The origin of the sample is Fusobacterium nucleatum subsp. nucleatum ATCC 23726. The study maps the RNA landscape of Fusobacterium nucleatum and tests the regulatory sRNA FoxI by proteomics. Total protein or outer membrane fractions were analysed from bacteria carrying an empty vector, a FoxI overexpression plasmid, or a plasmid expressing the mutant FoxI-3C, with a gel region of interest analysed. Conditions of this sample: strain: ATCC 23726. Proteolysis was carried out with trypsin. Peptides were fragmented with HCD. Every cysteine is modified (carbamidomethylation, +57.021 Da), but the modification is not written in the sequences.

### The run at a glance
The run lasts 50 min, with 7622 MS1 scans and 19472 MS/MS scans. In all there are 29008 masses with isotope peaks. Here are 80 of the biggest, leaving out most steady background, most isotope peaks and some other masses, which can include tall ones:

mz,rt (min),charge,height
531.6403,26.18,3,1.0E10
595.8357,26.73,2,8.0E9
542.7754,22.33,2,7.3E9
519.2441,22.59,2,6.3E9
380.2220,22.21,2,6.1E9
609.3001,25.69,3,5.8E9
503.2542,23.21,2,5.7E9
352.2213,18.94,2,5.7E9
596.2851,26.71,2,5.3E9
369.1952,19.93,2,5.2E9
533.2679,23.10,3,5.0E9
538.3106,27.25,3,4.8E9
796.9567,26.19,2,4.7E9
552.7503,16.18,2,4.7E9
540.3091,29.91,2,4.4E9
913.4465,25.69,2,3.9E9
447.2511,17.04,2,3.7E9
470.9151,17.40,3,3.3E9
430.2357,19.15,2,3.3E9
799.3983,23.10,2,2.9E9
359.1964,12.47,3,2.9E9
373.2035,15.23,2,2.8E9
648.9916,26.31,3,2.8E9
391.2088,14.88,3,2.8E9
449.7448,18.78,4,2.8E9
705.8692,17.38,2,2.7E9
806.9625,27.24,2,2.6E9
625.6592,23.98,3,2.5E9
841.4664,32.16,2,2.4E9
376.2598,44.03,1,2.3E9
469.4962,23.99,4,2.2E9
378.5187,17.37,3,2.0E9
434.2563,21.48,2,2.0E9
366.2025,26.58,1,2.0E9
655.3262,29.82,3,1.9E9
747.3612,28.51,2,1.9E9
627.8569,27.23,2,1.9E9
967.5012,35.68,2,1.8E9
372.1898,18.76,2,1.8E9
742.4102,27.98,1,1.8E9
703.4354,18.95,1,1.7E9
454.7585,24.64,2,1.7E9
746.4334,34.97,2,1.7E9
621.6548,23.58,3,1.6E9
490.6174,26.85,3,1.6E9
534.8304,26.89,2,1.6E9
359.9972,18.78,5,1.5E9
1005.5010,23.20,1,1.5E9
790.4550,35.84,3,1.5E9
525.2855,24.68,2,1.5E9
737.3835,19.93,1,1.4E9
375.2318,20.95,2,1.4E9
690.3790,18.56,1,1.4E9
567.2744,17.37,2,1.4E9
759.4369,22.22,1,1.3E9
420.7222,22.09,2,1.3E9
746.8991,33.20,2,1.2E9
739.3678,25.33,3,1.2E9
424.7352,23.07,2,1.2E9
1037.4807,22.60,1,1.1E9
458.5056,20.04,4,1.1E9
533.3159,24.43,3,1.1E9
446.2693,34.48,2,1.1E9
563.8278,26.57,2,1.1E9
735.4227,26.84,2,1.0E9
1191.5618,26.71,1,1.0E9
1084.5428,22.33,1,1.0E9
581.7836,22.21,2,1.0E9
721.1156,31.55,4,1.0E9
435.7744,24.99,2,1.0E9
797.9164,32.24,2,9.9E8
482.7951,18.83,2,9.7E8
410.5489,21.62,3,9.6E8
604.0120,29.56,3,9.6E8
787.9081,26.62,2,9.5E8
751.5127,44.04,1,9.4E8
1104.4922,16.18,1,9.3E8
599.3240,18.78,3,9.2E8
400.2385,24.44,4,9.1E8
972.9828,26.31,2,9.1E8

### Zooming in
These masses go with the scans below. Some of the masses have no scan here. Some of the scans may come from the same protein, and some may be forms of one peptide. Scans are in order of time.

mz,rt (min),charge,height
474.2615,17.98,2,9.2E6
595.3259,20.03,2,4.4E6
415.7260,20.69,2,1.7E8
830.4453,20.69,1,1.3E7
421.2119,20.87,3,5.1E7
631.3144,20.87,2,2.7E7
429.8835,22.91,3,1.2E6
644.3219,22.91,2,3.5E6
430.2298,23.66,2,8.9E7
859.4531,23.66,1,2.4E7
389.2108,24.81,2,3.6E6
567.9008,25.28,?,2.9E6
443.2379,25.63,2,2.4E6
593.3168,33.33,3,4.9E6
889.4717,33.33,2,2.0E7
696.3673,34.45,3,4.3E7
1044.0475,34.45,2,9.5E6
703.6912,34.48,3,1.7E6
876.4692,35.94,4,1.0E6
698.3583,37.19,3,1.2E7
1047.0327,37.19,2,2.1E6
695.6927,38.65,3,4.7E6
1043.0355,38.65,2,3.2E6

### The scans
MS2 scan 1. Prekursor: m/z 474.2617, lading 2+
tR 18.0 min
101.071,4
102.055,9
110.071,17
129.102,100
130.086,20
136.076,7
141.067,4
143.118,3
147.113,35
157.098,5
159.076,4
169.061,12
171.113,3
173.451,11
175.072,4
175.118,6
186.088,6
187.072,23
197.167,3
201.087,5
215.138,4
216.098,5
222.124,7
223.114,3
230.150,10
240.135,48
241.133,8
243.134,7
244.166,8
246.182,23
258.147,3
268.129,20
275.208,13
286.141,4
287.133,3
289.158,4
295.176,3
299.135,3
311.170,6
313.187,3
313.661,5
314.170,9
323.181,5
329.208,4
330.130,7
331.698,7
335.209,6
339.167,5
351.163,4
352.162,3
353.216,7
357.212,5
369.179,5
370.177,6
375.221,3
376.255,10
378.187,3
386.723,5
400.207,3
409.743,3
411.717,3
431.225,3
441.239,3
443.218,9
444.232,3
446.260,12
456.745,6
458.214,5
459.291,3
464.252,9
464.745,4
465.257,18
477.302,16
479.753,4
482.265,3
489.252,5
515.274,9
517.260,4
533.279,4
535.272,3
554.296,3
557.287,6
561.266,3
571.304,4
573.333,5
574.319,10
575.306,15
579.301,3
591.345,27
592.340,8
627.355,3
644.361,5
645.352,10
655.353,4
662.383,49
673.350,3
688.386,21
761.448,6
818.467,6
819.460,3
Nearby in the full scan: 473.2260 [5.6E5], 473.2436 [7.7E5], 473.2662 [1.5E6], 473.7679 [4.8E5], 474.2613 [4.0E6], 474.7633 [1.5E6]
Candidate sequences:
* EGVANTTKK - confident
Peak annotations: y1 at 147.113, y2 at 275.208, y3 at 376.255, y4 at 477.302, y5 at 591.345, y6 at 662.383, y6(2+) at 331.698, y7 at 761.448, y8 at 818.467, y8(2+) at 409.743, b2 at 187.072, b3 at 286.141, y1-H2O at 129.102, y1-NH3 at 130.086, y4-H2O at 459.291, y4-H2O(2+) at 230.150, y5-H2O at 573.333, y5-NH3 at 574.319, y6-NH3 at 645.352, y6-NH3(2+) at 323.181, b2-H2O at 169.061, b3-H2O at 268.129, b4-H2O at 339.167, a1 at 102.055, a2 at 159.076, a3 at 258.147, prec-H2O(2+) at 465.257, internal ANT at 287.133

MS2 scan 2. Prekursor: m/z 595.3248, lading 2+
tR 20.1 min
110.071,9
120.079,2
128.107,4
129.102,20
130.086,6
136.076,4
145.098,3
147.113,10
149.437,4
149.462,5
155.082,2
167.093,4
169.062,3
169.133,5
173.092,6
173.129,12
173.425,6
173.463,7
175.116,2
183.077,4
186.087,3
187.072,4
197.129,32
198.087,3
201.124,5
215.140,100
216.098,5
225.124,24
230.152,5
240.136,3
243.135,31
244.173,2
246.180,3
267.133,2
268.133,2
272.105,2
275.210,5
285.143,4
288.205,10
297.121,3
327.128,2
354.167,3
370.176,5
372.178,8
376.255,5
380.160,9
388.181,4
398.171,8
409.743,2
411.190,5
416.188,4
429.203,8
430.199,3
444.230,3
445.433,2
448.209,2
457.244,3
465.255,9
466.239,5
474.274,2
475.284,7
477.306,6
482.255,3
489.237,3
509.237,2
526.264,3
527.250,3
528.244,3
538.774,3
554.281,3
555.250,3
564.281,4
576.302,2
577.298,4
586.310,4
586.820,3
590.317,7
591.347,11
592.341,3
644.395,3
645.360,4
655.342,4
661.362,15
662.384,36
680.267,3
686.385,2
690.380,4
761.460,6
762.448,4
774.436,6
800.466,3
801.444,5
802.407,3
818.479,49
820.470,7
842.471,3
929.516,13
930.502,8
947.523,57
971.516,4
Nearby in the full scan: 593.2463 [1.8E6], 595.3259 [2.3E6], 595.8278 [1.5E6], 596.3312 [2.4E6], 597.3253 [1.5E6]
Compared with scan 1, this peptide measures about 242.13 Da heavier. Recurring here: scan 1's y2, y3, y4, y5, y6, y7, y8 and y8(2+). Shifted by that mass: scan 1's b2 to 429.203 (b4 here).
Candidate sequences:
* (ac)-SLEGVANTTKK - likely
Peak annotations: y1 at 147.113, y2 at 275.210, y3 at 376.255, y4 at 477.306, y5 at 591.347, y6 at 662.384, y7 at 761.460, y8 at 818.479, y8(2+) at 409.743, y9 at 947.523, b2 at 243.135, b3 at 372.178, b4 at 429.203, y1-H2O at 129.102, y1-NH3 at 130.086, y6-NH3 at 645.360, y8-H2O at 800.466, y8-NH3 at 801.444, y9-H2O at 929.516, y9-NH3 at 930.502, y9-H2O(2+) at 465.255, b2-H2O at 225.124, b3-H2O at 354.167, b4-H2O at 411.190, a2 at 215.140, prec-NH3(2+) at 586.820, internal EG-H2O at 169.062, internal AN at 186.087, internal EG at 187.072, internal NT-H2O at 198.087, internal NT at 216.098, internal TK at 230.152

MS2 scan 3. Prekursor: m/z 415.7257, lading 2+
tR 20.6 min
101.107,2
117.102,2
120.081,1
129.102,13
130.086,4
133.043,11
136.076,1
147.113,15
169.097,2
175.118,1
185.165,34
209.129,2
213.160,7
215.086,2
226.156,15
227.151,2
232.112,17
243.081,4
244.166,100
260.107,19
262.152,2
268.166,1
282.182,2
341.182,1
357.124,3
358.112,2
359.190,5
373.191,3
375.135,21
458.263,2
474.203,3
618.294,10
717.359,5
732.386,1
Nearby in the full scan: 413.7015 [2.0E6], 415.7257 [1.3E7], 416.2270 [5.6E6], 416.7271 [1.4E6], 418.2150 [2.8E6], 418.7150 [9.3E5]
Candidate sequences:
* IVCVDPK - confident
Peak annotations: y1 at 147.113, y2 at 244.166, y3 at 359.190, y4 at 458.263, y5 at 618.294, y6 at 717.359, b2 at 213.160, b3 at 373.191, y1-H2O at 129.102, y1-NH3 at 130.086, y2-H2O at 226.156, y3-H2O at 341.182, a2 at 185.165, internal VC-CO at 232.112, internal VC at 260.107, internal CVD at 375.135, internal VCVD at 474.203, imm K at 101.107, imm C(cam) at 133.043

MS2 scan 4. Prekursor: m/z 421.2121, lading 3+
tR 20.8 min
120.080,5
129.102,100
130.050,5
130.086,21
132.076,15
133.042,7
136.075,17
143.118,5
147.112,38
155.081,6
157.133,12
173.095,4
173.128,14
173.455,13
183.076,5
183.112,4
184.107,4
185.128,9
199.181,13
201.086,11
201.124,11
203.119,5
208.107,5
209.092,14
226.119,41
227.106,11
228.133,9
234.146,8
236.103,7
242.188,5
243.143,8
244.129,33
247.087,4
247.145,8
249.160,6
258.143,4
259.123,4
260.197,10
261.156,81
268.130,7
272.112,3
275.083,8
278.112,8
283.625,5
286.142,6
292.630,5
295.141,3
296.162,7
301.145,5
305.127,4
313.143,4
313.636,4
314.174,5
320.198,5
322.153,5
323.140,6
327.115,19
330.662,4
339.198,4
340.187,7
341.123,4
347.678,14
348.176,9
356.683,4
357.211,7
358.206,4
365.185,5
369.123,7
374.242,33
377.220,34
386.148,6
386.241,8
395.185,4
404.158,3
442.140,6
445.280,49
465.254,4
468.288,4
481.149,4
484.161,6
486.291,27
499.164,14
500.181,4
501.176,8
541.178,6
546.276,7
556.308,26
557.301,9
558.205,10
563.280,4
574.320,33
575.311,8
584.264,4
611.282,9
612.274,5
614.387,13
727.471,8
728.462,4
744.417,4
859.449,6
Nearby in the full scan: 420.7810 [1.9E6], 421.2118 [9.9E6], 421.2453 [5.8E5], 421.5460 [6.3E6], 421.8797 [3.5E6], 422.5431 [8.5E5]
Candidate sequences:
* NCKDGLEALNK - confident
Peak annotations: y1 at 147.112, y2 at 261.156, y3 at 374.242, y4 at 445.280, y5 at 574.320, y7 at 744.417, y8 at 859.449, b2 at 275.083, y1-H2O at 129.102, y1-NH3 at 130.086, y2-NH3 at 244.129, y3-NH3 at 357.211, y5-H2O at 556.308, y5-NH3 at 557.301, b3-NH3 at 386.148, b4-NH3 at 501.176, b5-NH3 at 558.205, a2 at 247.087, internal DGL at 286.142, internal LEA-H2O at 296.162, internal LEA at 314.174, internal CKD at 404.158, imm C(cam) at 133.042

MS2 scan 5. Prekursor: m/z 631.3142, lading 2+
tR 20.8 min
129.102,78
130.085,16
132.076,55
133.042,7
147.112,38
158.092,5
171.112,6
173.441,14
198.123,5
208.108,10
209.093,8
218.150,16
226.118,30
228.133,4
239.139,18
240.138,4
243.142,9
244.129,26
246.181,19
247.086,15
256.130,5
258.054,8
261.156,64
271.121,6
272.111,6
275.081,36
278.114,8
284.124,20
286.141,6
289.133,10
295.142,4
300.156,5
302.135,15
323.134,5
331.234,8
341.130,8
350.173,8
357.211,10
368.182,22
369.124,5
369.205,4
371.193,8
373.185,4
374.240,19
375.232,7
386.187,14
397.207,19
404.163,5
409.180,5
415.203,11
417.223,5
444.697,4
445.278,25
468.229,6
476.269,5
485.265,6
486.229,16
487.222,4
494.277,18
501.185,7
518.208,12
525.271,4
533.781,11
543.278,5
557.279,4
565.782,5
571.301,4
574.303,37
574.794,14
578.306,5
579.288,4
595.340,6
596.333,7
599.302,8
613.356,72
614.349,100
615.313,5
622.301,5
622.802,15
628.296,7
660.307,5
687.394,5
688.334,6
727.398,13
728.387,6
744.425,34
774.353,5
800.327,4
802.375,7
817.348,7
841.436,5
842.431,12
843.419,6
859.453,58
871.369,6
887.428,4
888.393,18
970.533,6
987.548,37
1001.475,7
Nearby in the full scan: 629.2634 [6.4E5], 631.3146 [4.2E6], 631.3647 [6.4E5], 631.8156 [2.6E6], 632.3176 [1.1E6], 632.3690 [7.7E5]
Same neutral mass as scan 4, in a different charge state and at about the same time. Shared peaks include that scan's b2, y1, y2, y3, y4, y7 and y8.
Candidate sequences:
* NCKDGLEALNK - confident
Peak annotations: y1 at 147.112, y2 at 261.156, y3 at 374.240, y4 at 445.278, y7 at 744.425, y8 at 859.453, y9 at 987.548, y9(2+) at 494.277, b2 at 275.081, b4 at 518.208, b7 at 817.348, b7(2+) at 409.180, b8 at 888.393, b8(2+) at 444.697, b9 at 1001.475, y1-H2O at 129.102, y1-NH3 at 130.085, y2-NH3 at 244.129, y3-NH3 at 357.211, y7-NH3 at 727.398, y8-H2O at 841.436, y8-NH3 at 842.431, y10-NH3(2+) at 565.782, b2-NH3 at 258.054, b7-NH3 at 800.327, b8-NH3 at 871.369, a2 at 247.086, prec-H2O(2+) at 622.301, prec-NH3(2+) at 622.802, internal GL at 171.112, internal LN at 228.133, internal DGL at 286.141, internal CK at 289.133, internal GLE at 300.156, internal GLEA at 371.193, internal CKD at 404.163, imm C(cam) at 133.042

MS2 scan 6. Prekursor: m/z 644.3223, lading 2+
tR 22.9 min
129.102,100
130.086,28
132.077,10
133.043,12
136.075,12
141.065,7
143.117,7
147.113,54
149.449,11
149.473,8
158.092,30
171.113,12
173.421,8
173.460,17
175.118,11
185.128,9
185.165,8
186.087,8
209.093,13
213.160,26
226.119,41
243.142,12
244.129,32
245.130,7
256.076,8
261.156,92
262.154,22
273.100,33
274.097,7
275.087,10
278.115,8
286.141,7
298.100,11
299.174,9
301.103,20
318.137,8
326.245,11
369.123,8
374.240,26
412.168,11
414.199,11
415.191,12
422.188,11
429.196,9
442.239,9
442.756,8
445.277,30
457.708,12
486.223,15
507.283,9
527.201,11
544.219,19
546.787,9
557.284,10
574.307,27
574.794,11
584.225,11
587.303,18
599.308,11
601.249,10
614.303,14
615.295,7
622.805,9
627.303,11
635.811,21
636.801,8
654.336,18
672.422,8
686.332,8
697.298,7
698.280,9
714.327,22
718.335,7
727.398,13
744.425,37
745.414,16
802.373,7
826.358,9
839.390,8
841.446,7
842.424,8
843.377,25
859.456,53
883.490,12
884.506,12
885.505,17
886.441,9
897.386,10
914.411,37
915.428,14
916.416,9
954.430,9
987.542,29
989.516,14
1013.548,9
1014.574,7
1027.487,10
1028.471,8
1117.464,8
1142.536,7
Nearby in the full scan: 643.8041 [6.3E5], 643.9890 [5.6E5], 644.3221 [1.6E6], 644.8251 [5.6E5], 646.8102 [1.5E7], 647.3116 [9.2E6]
Against scan 4, this peptide measures about 26.02 Da heavier. Recurring here: that scan's y1, y2, y3, y4, y7 and y8.
Candidate sequences:
* (+26)-NCKDGLEALNK - probable
Peak annotations: y1 at 147.113, y2 at 261.156, y3 at 374.240, y4 at 445.277, y7 at 744.425, y8 at 859.456, y9 at 987.542, b1 at 141.065, b3 at 429.196, b4 at 544.219, b5 at 601.249, b6 at 714.327, b7 at 843.377, b7(2+) at 422.188, b8 at 914.411, b8(2+) at 457.708, b9 at 1027.487, y1-H2O at 129.102, y1-NH3 at 130.086, y2-NH3 at 244.129, y5-NH3 at 557.284, y7-NH3 at 727.398, y8-H2O at 841.446, y8-NH3 at 842.424, b3-NH3 at 412.168, b4-NH3 at 527.201, b6-NH3 at 697.298, b8-NH3 at 897.386, a2 at 273.100, a6 at 686.332, prec-NH3(2+) at 635.811, internal GL-CO at 143.117, internal GL at 171.113, internal AL at 185.128, internal DGL at 286.141, internal ALN at 299.174, imm C(cam) at 133.043

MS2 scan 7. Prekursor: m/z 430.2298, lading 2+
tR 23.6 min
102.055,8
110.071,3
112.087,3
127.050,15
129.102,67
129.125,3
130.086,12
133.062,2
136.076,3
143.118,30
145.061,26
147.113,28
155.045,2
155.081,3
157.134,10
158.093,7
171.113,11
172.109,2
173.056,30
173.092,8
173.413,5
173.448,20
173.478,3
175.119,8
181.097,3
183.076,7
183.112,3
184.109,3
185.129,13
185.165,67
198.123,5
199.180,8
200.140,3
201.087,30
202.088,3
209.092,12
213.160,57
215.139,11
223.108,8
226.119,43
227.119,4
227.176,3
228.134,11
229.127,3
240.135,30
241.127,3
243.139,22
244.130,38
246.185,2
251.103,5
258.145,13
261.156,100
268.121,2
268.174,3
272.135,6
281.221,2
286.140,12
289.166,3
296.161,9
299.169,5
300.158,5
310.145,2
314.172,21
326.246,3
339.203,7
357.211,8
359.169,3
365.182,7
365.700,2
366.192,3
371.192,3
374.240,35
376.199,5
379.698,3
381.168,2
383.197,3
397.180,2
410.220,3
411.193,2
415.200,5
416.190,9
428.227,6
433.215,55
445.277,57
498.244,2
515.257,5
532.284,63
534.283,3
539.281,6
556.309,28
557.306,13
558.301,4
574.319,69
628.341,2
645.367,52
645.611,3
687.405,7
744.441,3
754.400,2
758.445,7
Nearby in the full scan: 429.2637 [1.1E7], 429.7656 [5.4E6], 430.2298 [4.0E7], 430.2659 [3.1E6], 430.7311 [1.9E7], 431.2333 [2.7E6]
Compared with scan 5, this peptide measures about 402.17 Da lighter. Shared peaks include that scan's y1, y2, y3 and y4.
Candidate sequences:
* DGLEALNK - confident
Peak annotations: y1 at 147.113, y2 at 261.156, y3 at 374.240, y4 at 445.277, y5 at 574.319, y6 at 687.405, b2 at 173.056, b3 at 286.140, y1-H2O at 129.102, y1-NH3 at 130.086, y2-NH3 at 244.130, y3-NH3 at 357.211, y5-H2O at 556.309, b2-H2O at 155.045, a2 at 145.061, a3 at 258.145, internal LEA-H2O at 296.161, internal ALN at 299.169, internal GLE at 300.158, internal LEA at 314.172, internal GLEA at 371.192, imm E at 102.055
Another precursor seems to contribute: VLIVGSGGR (2+), giving y1 at 175.119, b2 at 213.160, b3 at 326.246, y5 at 433.215, y6 at 532.284, y7 at 645.367

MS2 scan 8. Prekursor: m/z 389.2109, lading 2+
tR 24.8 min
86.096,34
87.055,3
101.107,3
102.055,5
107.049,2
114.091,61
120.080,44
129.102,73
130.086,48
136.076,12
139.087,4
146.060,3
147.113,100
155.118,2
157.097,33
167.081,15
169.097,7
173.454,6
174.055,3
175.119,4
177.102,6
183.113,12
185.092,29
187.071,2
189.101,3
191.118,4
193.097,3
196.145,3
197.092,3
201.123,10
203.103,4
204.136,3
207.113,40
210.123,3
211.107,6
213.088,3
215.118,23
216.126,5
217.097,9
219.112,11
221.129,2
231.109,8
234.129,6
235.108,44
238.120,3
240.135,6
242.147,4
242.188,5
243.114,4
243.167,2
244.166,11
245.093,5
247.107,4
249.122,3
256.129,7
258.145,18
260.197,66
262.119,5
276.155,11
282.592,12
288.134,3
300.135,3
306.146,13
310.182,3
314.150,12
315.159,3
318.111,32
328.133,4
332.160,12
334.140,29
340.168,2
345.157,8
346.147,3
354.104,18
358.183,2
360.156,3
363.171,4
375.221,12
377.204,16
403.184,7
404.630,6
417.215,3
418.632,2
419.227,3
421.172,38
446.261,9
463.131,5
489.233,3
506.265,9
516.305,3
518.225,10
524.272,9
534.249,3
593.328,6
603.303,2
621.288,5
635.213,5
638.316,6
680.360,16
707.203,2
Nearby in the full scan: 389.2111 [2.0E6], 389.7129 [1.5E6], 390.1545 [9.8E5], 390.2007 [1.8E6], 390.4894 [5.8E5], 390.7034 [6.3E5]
Candidate sequences:
* PSFADIK - confident
Peak annotations: y1 at 147.113, y2 at 260.197, y3 at 375.221, y4 at 446.261, y5 at 593.328, y6 at 680.360, b2 at 185.092, b3 at 332.160, b5 at 518.225, y1-H2O at 129.102, y1-NH3 at 130.086, y2-H2O at 242.188, y2-NH3 at 243.167, y4-NH3(2+) at 215.118, b2-H2O at 167.081, b3-H2O at 314.150, a2 at 157.097, internal SFA-H2O at 288.134, internal SFA at 306.146, internal FAD at 334.140, internal SFAD at 421.172, imm L/I at 86.096, imm K at 101.107, imm F at 120.080

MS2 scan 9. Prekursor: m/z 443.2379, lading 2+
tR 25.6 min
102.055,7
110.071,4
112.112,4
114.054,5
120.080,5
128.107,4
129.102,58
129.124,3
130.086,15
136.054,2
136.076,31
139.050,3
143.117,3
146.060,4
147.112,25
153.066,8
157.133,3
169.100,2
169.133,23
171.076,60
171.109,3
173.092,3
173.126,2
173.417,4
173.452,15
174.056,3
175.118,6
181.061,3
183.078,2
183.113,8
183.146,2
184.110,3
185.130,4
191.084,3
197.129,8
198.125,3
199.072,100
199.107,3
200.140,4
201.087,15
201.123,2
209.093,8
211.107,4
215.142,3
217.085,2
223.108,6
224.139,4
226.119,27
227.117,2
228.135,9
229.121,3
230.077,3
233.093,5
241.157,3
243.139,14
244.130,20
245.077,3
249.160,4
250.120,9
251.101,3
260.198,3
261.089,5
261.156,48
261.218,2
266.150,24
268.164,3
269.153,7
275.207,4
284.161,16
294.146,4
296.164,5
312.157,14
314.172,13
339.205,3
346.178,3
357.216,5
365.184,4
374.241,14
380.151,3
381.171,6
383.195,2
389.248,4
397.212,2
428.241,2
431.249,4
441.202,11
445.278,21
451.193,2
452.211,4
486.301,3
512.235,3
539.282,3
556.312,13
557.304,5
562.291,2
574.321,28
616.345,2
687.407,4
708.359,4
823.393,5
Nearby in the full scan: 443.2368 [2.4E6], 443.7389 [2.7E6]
Against scan 7, this peptide measures about 26.02 Da heavier. Recurring here: that scan's y1, y2, y3, y4, y5 and y6. Moved by the same mass: scan 7's b2 to 199.072, b3 to 312.157.
Candidate sequences:
* (+26)-DGLEALNK - probable
Peak annotations: y1 at 147.112, y2 at 261.156, y3 at 374.241, y4 at 445.278, y5 at 574.321, y6 at 687.407, b2 at 199.072, b3 at 312.157, b4 at 441.202, b5 at 512.235, y1-H2O at 129.102, y1-NH3 at 130.086, y2-NH3 at 244.130, y3-NH3 at 357.216, y5-H2O at 556.312, b2-H2O at 181.061, b3-H2O at 294.146, a1 at 114.054, a2 at 171.076, a3 at 284.161, internal AL-CO at 157.133, internal EA-CO at 173.092, internal EA-H2O at 183.078, internal AL at 185.130, internal LN-CO at 200.140, internal EA at 201.087, internal LN at 228.135, internal LEA-H2O at 296.164, internal LEA at 314.172, imm E at 102.055

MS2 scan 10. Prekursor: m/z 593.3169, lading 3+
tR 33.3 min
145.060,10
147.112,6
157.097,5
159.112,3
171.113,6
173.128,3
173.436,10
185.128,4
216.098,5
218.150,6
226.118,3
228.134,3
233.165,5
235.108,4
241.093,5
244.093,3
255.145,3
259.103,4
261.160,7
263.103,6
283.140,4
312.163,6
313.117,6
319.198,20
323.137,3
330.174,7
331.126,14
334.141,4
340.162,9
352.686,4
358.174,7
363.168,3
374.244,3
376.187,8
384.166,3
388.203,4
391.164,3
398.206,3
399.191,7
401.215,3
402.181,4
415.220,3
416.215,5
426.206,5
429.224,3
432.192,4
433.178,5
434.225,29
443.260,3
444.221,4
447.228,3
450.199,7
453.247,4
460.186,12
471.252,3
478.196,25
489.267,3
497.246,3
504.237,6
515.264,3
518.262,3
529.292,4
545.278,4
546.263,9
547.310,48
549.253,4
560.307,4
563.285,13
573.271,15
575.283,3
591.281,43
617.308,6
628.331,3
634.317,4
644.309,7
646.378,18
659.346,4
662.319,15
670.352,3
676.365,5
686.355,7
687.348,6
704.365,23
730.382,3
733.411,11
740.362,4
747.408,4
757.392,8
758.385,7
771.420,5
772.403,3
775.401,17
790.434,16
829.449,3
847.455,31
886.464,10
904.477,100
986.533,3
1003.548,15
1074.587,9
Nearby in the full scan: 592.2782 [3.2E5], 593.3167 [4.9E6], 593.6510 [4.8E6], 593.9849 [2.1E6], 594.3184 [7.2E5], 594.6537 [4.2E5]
Candidate sequences:
* SGADFIIAVGGGSVIDTAK - confident
Peak annotations: y1 at 147.112, y2 at 218.150, y3 at 319.198, y4 at 434.225, y5 at 547.310, y6 at 646.378, y7 at 733.411, y8 at 790.434, y9 at 847.455, y10 at 904.477, y11 at 1003.548, y12 at 1074.587, b2 at 145.060, b3 at 216.098, b4 at 331.126, b5 at 478.196, b6 at 591.281, b7 at 704.365, b8 at 775.401, y4-H2O at 416.215, y5-H2O at 529.292, y9-H2O at 829.449, y9-H2O(2+) at 415.220, y10-H2O at 886.464, b4-H2O at 313.117, b5-H2O at 460.186, b6-H2O at 573.271, b7-H2O at 686.355, b8-H2O at 757.392, a5 at 450.199, a6 at 563.285, a7 at 676.365, a8 at 747.408, internal VG at 157.097, internal AV at 171.113, internal IA at 185.128, internal AVG at 228.134, internal FI-CO at 233.165, internal DF-CO at 235.108, internal GAD at 244.093, internal GGGS at 259.103, internal FI at 261.160, internal DF at 263.103, internal ADF at 334.141, internal FII at 374.244, internal DFI at 376.187, internal GADF at 391.164, internal ADFI at 447.228

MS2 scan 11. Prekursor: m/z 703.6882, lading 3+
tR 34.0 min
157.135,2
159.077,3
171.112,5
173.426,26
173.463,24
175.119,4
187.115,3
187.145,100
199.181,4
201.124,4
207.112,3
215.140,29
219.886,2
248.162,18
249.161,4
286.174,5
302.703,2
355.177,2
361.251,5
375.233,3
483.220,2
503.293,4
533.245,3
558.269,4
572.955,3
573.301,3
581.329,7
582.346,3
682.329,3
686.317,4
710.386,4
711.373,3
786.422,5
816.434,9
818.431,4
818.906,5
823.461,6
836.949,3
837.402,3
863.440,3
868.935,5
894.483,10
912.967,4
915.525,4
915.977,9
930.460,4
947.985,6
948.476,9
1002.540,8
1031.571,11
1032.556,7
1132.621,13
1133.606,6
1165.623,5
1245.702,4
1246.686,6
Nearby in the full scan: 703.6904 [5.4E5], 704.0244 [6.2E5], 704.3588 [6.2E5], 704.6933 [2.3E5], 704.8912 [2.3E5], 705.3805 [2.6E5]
Candidate sequences:
* TIASTGM(ox)DALTHAIEGYITK - confident
Peak annotations: y2 at 248.162, y3 at 361.251, y5 at 581.329, y6 at 710.386, y7 at 823.461, y8 at 894.483, y9 at 1031.571, y10 at 1132.621, y11 at 1245.702, y16(2+) at 868.935, y18(2+) at 947.985, b2 at 215.140, b3 at 286.174, y18-CH4SO(2+) at 915.977, a2 at 187.145, internal AS at 159.077

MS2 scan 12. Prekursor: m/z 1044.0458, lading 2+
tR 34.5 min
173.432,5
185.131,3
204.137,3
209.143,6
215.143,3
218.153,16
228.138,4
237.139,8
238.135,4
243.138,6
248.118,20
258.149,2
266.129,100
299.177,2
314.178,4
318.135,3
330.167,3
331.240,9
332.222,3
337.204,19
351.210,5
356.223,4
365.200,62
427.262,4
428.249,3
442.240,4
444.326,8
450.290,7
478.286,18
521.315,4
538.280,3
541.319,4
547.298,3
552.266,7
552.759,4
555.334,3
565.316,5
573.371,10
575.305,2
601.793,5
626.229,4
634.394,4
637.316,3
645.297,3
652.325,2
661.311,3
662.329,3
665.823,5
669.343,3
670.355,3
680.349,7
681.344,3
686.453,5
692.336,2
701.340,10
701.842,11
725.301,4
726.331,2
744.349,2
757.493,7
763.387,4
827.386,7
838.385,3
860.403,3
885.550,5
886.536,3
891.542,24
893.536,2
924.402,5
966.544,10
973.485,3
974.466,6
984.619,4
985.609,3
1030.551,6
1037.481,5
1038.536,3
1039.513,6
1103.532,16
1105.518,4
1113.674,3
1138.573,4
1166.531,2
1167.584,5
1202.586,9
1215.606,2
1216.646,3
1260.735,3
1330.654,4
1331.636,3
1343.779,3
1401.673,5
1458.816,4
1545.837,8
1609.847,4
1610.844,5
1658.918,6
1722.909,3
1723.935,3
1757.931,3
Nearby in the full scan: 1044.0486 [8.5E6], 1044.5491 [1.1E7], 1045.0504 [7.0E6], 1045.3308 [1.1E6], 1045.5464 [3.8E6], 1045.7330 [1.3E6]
Candidate sequences:
* GAHVISDM(ox)FEVQAIELIAK - confident
Peak annotations: y2 at 218.153, y3 at 331.240, y4 at 444.326, y5 at 573.371, y6 at 686.453, y7 at 757.493, y8 at 885.550, y9 at 984.619, y10 at 1113.674, y11 at 1260.735, y14 at 1609.847, b3 at 266.129, b4 at 365.200, b5 at 478.286, b6 at 565.316, b7 at 680.349, b8 at 827.386, b9 at 974.466, b11(2+) at 601.793, b12(2+) at 665.823, b13 at 1401.673, b13(2+) at 701.340, y12-CH4SO at 1343.779, y13-CH4SO at 1458.816, y14-CH4SO at 1545.837, y15-CH4SO at 1658.918, b3-H2O at 248.118, b8-CH4SO at 763.387, b11-CH4SO at 1138.573, b13-H2O(2+) at 692.336, a3 at 238.135, a4 at 337.204, a5 at 450.290, internal AI at 185.131, internal HV-CO at 209.143, internal IE-CO at 215.143, internal VQ at 228.138, internal HV at 237.139, internal IE at 243.138, internal VQA at 299.177, internal AIE at 314.178, internal IEL at 356.223, internal AIEL at 427.262, internal QAIE at 442.240, b13(2+) isotope at 701.842, y14 isotope at 1610.844

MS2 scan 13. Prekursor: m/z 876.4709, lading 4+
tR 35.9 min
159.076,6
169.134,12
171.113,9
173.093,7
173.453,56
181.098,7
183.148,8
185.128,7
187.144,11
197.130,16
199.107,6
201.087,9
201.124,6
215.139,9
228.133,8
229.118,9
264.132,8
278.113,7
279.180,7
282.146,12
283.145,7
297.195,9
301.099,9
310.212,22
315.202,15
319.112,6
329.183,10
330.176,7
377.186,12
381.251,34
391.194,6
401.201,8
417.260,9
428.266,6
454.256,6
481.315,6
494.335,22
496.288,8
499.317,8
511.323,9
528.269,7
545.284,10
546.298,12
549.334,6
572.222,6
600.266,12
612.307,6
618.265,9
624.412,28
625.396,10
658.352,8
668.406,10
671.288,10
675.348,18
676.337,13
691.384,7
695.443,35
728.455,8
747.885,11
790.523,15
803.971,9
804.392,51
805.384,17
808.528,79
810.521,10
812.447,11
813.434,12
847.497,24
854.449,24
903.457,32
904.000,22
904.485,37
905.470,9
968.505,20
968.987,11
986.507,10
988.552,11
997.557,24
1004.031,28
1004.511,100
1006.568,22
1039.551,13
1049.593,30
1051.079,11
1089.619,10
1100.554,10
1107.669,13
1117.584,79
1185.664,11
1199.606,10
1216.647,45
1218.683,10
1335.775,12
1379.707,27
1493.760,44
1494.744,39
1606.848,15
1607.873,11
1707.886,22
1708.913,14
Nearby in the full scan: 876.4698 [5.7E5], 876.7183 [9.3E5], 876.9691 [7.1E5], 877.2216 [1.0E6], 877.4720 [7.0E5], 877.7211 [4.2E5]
Candidate sequences:
* KSVPVIALPTTCGTAAEVTINYVITVEEENRK - confident
Peak annotations: y3 at 417.260, y4 at 546.298, y5 at 675.348, y6 at 804.392, y7 at 903.457, y8 at 1004.511, y9 at 1117.584, y10 at 1216.647, y11 at 1379.707, y12 at 1493.760, y13 at 1606.848, y14 at 1707.886, y14(2+) at 854.449, y15(2+) at 904.000, y16(2+) at 968.505, y17(2+) at 1004.031, y18(2+) at 1039.551, b3 at 315.202, b5 at 511.323, b6 at 624.412, b7 at 695.443, b8 at 808.528, b11 at 1107.669, y8-H2O at 986.507, y9-NH3 at 1100.554, y10-NH3 at 1199.606, b2-NH3 at 199.107, b3-H2O at 297.195, b8-H2O at 790.523, internal GT at 159.076, internal VP-CO at 169.134, internal TA at 173.093, internal IA at 185.128, internal TI-CO at 187.144, internal VP at 197.130, internal AE at 201.087, internal VT at 201.124, internal TI at 215.139, internal IN at 228.133, internal EV at 229.118, internal NY at 278.113, internal PVI at 310.212, internal TIN at 329.183, internal PVIA at 381.251, internal AEVT at 401.201, internal PVIAL at 494.335

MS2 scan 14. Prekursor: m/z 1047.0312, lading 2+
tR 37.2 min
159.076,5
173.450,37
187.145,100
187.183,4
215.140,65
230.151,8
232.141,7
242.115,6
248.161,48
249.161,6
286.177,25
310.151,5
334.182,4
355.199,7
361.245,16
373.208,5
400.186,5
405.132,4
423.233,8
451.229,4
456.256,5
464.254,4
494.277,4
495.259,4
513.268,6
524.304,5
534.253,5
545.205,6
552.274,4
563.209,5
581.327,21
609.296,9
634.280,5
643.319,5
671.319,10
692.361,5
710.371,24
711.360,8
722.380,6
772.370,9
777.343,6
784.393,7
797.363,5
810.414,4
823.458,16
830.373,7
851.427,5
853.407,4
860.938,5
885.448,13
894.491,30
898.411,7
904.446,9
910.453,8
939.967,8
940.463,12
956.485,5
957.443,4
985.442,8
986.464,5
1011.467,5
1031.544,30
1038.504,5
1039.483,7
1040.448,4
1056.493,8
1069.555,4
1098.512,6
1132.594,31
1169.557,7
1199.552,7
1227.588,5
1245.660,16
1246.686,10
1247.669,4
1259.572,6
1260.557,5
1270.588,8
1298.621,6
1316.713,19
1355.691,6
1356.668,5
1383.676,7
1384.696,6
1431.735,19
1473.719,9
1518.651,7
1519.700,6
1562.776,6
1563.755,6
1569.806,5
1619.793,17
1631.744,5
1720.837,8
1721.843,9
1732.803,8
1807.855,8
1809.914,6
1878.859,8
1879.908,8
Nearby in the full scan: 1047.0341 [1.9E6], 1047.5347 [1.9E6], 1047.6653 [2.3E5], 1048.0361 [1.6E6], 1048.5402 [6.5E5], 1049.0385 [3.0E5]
Compared with scan 11, this peptide measures about 15.99 Da lighter. Recurring here: that scan's b2, b3, y2, y3, y5, y6, y7 and y8. Shifted by that mass, divided by the ion's charge: that scan's y16(2+) to 860.938, y18(2+) to 939.967.
Candidate sequences:
* TIASTGMDALTHAIEGYITK - confident
Peak annotations: y2 at 248.161, y3 at 361.245, y4 at 524.304, y5 at 581.327, y6 at 710.371, y7 at 823.458, y8 at 894.491, y9 at 1031.544, y10 at 1132.594, y11 at 1245.660, y12 at 1316.713, y13 at 1431.735, y14 at 1562.776, y15 at 1619.793, y15(2+) at 810.414, y16 at 1720.837, y16(2+) at 860.938, y17 at 1807.855, y17(2+) at 904.446, y18(2+) at 939.967, b2 at 215.140, b3 at 286.177, b4 at 373.208, b8 at 777.343, b12 at 1199.552, b13 at 1270.588, b14 at 1383.676, b14(2+) at 692.361, b17 at 1732.803, y2-H2O at 230.151, b4-H2O at 355.199, b6-H2O at 513.268, b9-H2O at 830.373, a2 at 187.145, a14 at 1355.691, prec-NH3(2+) at 1038.504, internal AS at 159.076, internal THA at 310.151, internal ALTH at 423.233, internal HAIE at 451.229, y18(2+) isotope at 940.463, y16 isotope at 1721.843

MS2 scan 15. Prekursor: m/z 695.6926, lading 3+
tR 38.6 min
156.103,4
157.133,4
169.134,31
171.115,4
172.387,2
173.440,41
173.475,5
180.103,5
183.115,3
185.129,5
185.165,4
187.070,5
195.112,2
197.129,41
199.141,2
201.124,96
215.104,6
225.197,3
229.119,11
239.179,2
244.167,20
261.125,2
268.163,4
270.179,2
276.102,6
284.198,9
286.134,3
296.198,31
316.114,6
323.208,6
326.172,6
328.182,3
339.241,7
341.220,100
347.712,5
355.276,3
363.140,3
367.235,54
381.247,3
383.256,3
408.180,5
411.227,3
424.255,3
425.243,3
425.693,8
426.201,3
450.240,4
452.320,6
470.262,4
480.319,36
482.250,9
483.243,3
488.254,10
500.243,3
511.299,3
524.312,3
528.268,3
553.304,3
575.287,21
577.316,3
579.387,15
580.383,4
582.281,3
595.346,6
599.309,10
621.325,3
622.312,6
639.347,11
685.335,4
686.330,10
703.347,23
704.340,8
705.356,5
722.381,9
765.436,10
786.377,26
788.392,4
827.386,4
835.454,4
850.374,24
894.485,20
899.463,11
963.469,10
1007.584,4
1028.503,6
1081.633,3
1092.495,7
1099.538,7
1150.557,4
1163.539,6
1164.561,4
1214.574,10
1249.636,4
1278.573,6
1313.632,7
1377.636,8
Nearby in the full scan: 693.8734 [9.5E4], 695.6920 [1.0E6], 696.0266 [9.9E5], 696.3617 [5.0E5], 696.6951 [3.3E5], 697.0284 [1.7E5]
Candidate sequences:
* DIPVVAIVDAELM(ox)QSM(ox)PPK - confident
Peak annotations: y2 at 244.167, y3 at 341.220, y3(2+) at 171.115, y4 at 488.254, y5 at 575.287, y6 at 703.347, y7 at 850.374, y7(2+) at 425.693, y8 at 963.469, y9 at 1092.495, y10 at 1163.539, y10(2+) at 582.281, y11 at 1278.573, y12 at 1377.636, b2 at 229.119, b3 at 326.172, b4 at 425.243, b5 at 524.312, b6 at 595.346, y3-H2O at 323.208, y4-CH4SO at 424.255, y6-CH4SO at 639.347, y6-H2O at 685.335, y6-NH3 at 686.330, y8-CH4SO at 899.463, y11-CH4SO at 1214.574, a2 at 201.124, internal VAI at 284.198, internal PVV at 296.198, internal DAE at 316.114, internal PVVA at 367.235, internal PVVAI at 480.319, internal PVVAIV at 579.387

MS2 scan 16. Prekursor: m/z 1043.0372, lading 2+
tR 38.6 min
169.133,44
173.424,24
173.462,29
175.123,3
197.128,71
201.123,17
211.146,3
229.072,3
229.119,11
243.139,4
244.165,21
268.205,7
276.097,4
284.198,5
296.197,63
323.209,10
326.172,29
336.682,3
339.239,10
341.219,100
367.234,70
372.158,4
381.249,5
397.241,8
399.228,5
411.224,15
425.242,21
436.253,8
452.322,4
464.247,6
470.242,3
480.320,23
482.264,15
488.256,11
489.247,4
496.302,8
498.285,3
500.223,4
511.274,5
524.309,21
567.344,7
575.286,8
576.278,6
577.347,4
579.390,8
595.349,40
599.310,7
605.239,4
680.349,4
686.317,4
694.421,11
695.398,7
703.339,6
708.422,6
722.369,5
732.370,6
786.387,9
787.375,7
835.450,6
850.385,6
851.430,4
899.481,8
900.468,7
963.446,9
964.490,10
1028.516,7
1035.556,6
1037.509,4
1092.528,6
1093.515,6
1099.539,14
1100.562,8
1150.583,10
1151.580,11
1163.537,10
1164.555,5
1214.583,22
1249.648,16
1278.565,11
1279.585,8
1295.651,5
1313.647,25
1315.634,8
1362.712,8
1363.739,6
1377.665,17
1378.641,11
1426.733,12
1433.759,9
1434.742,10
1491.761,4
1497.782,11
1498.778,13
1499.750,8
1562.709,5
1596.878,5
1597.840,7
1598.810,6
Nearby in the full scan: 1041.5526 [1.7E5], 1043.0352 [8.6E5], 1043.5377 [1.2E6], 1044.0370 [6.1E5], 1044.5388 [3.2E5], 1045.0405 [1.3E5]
The same neutral mass as scan 15, at another charge and at about the same time. Recurring here: scan 15's y3, y4, y5, y6, y7, y10, y11 and y12.
Candidate sequences:
* DIPVVAIVDAELM(ox)QSM(ox)PPK - confident
Peak annotations: y2 at 244.165, y3 at 341.219, y4 at 488.256, y5 at 575.286, y6 at 703.339, y7 at 850.385, y8 at 963.446, y10 at 1163.537, y11 at 1278.565, y12 at 1377.665, b2 at 229.119, b3 at 326.172, b4 at 425.242, b5 at 524.309, b6 at 595.349, b7 at 708.422, b15 at 1597.840, y3-H2O at 323.209, y4-H2O at 470.242, y6-NH3 at 686.317, y7-CH4SO at 786.387, y9-CH4SO at 1028.516, y11-CH4SO at 1214.583, y12-CH4SO at 1313.647, y13-CH4SO at 1426.733, a2 at 201.123, internal VAI at 284.198, internal PVV at 296.197, internal PVVA at 367.234, internal AIVD at 399.228, internal PVVAI at 480.320, internal PVVAIV at 579.390

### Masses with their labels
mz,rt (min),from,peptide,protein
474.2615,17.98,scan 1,EGVANTTKK,"Alcohol dehydrogenase, iron-dependent (D5RB58)"
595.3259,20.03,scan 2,(ac)-SLEGVANTTKK (uncertain),"Alcohol dehydrogenase, iron-dependent (D5RB58), if the peptide is right"
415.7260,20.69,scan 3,IVCVDPK,"Alcohol dehydrogenase, iron-dependent (D5RB58)"
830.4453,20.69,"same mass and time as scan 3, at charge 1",IVCVDPK,"Alcohol dehydrogenase, iron-dependent (D5RB58)"
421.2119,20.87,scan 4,NCKDGLEALNK,"Alcohol dehydrogenase, iron-dependent (D5RB58)"
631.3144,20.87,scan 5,NCKDGLEALNK,"Alcohol dehydrogenase, iron-dependent (D5RB58)"
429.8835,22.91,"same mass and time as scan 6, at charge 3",(+26)-NCKDGLEALNK,"Alcohol dehydrogenase, iron-dependent (D5RB58)"
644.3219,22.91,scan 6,(+26)-NCKDGLEALNK,"Alcohol dehydrogenase, iron-dependent (D5RB58)"
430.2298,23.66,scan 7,DGLEALNK,"Alcohol dehydrogenase, iron-dependent (D5RB58)"
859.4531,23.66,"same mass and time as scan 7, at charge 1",DGLEALNK,"Alcohol dehydrogenase, iron-dependent (D5RB58)"
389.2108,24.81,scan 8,PSFADIK,"Alcohol dehydrogenase, iron-dependent (D5RB58)"
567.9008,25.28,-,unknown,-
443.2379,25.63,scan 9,(+26)-DGLEALNK,"Alcohol dehydrogenase, iron-dependent (D5RB58)"
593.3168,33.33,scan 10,SGADFIIAVGGGSVIDTAK,"Alcohol dehydrogenase, iron-dependent (D5RB58)"
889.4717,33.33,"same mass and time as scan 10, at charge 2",SGADFIIAVGGGSVIDTAK,"Alcohol dehydrogenase, iron-dependent (D5RB58)"
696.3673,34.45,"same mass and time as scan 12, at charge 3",GAHVISDM(ox)FEVQAIELIAK,"Alcohol dehydrogenase, iron-dependent (D5RB58)"
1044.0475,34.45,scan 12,GAHVISDM(ox)FEVQAIELIAK,"Alcohol dehydrogenase, iron-dependent (D5RB58)"
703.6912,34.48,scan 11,TIASTGM(ox)DALTHAIEGYITK,"Alcohol dehydrogenase, iron-dependent (D5RB58)"
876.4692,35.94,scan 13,KSVPVIALPTTCGTAAEVTINYVITVEEENRK,"Alcohol dehydrogenase, iron-dependent (D5RB58)"
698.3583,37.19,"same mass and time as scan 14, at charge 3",TIASTGMDALTHAIEGYITK,"Alcohol dehydrogenase, iron-dependent (D5RB58)"
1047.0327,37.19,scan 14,TIASTGMDALTHAIEGYITK,"Alcohol dehydrogenase, iron-dependent (D5RB58)"
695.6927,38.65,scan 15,DIPVVAIVDAELM(ox)QSM(ox)PPK,"Alcohol dehydrogenase, iron-dependent (D5RB58)"
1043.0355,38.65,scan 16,DIPVVAIVDAELM(ox)QSM(ox)PPK,"Alcohol dehydrogenase, iron-dependent (D5RB58)"

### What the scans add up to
- Scans 1, 3, 4, 5, 6, 7, 8, 9, 10, 11, 12, 13, 14, 15 and 16: 10 peptides of Alcohol dehydrogenase, iron-dependent (HMPREF0397_0443, D5RB58). These scans cover residues 74-103, 112-118 and 121-225 of its 234 residues. Scan 2 may belong here too.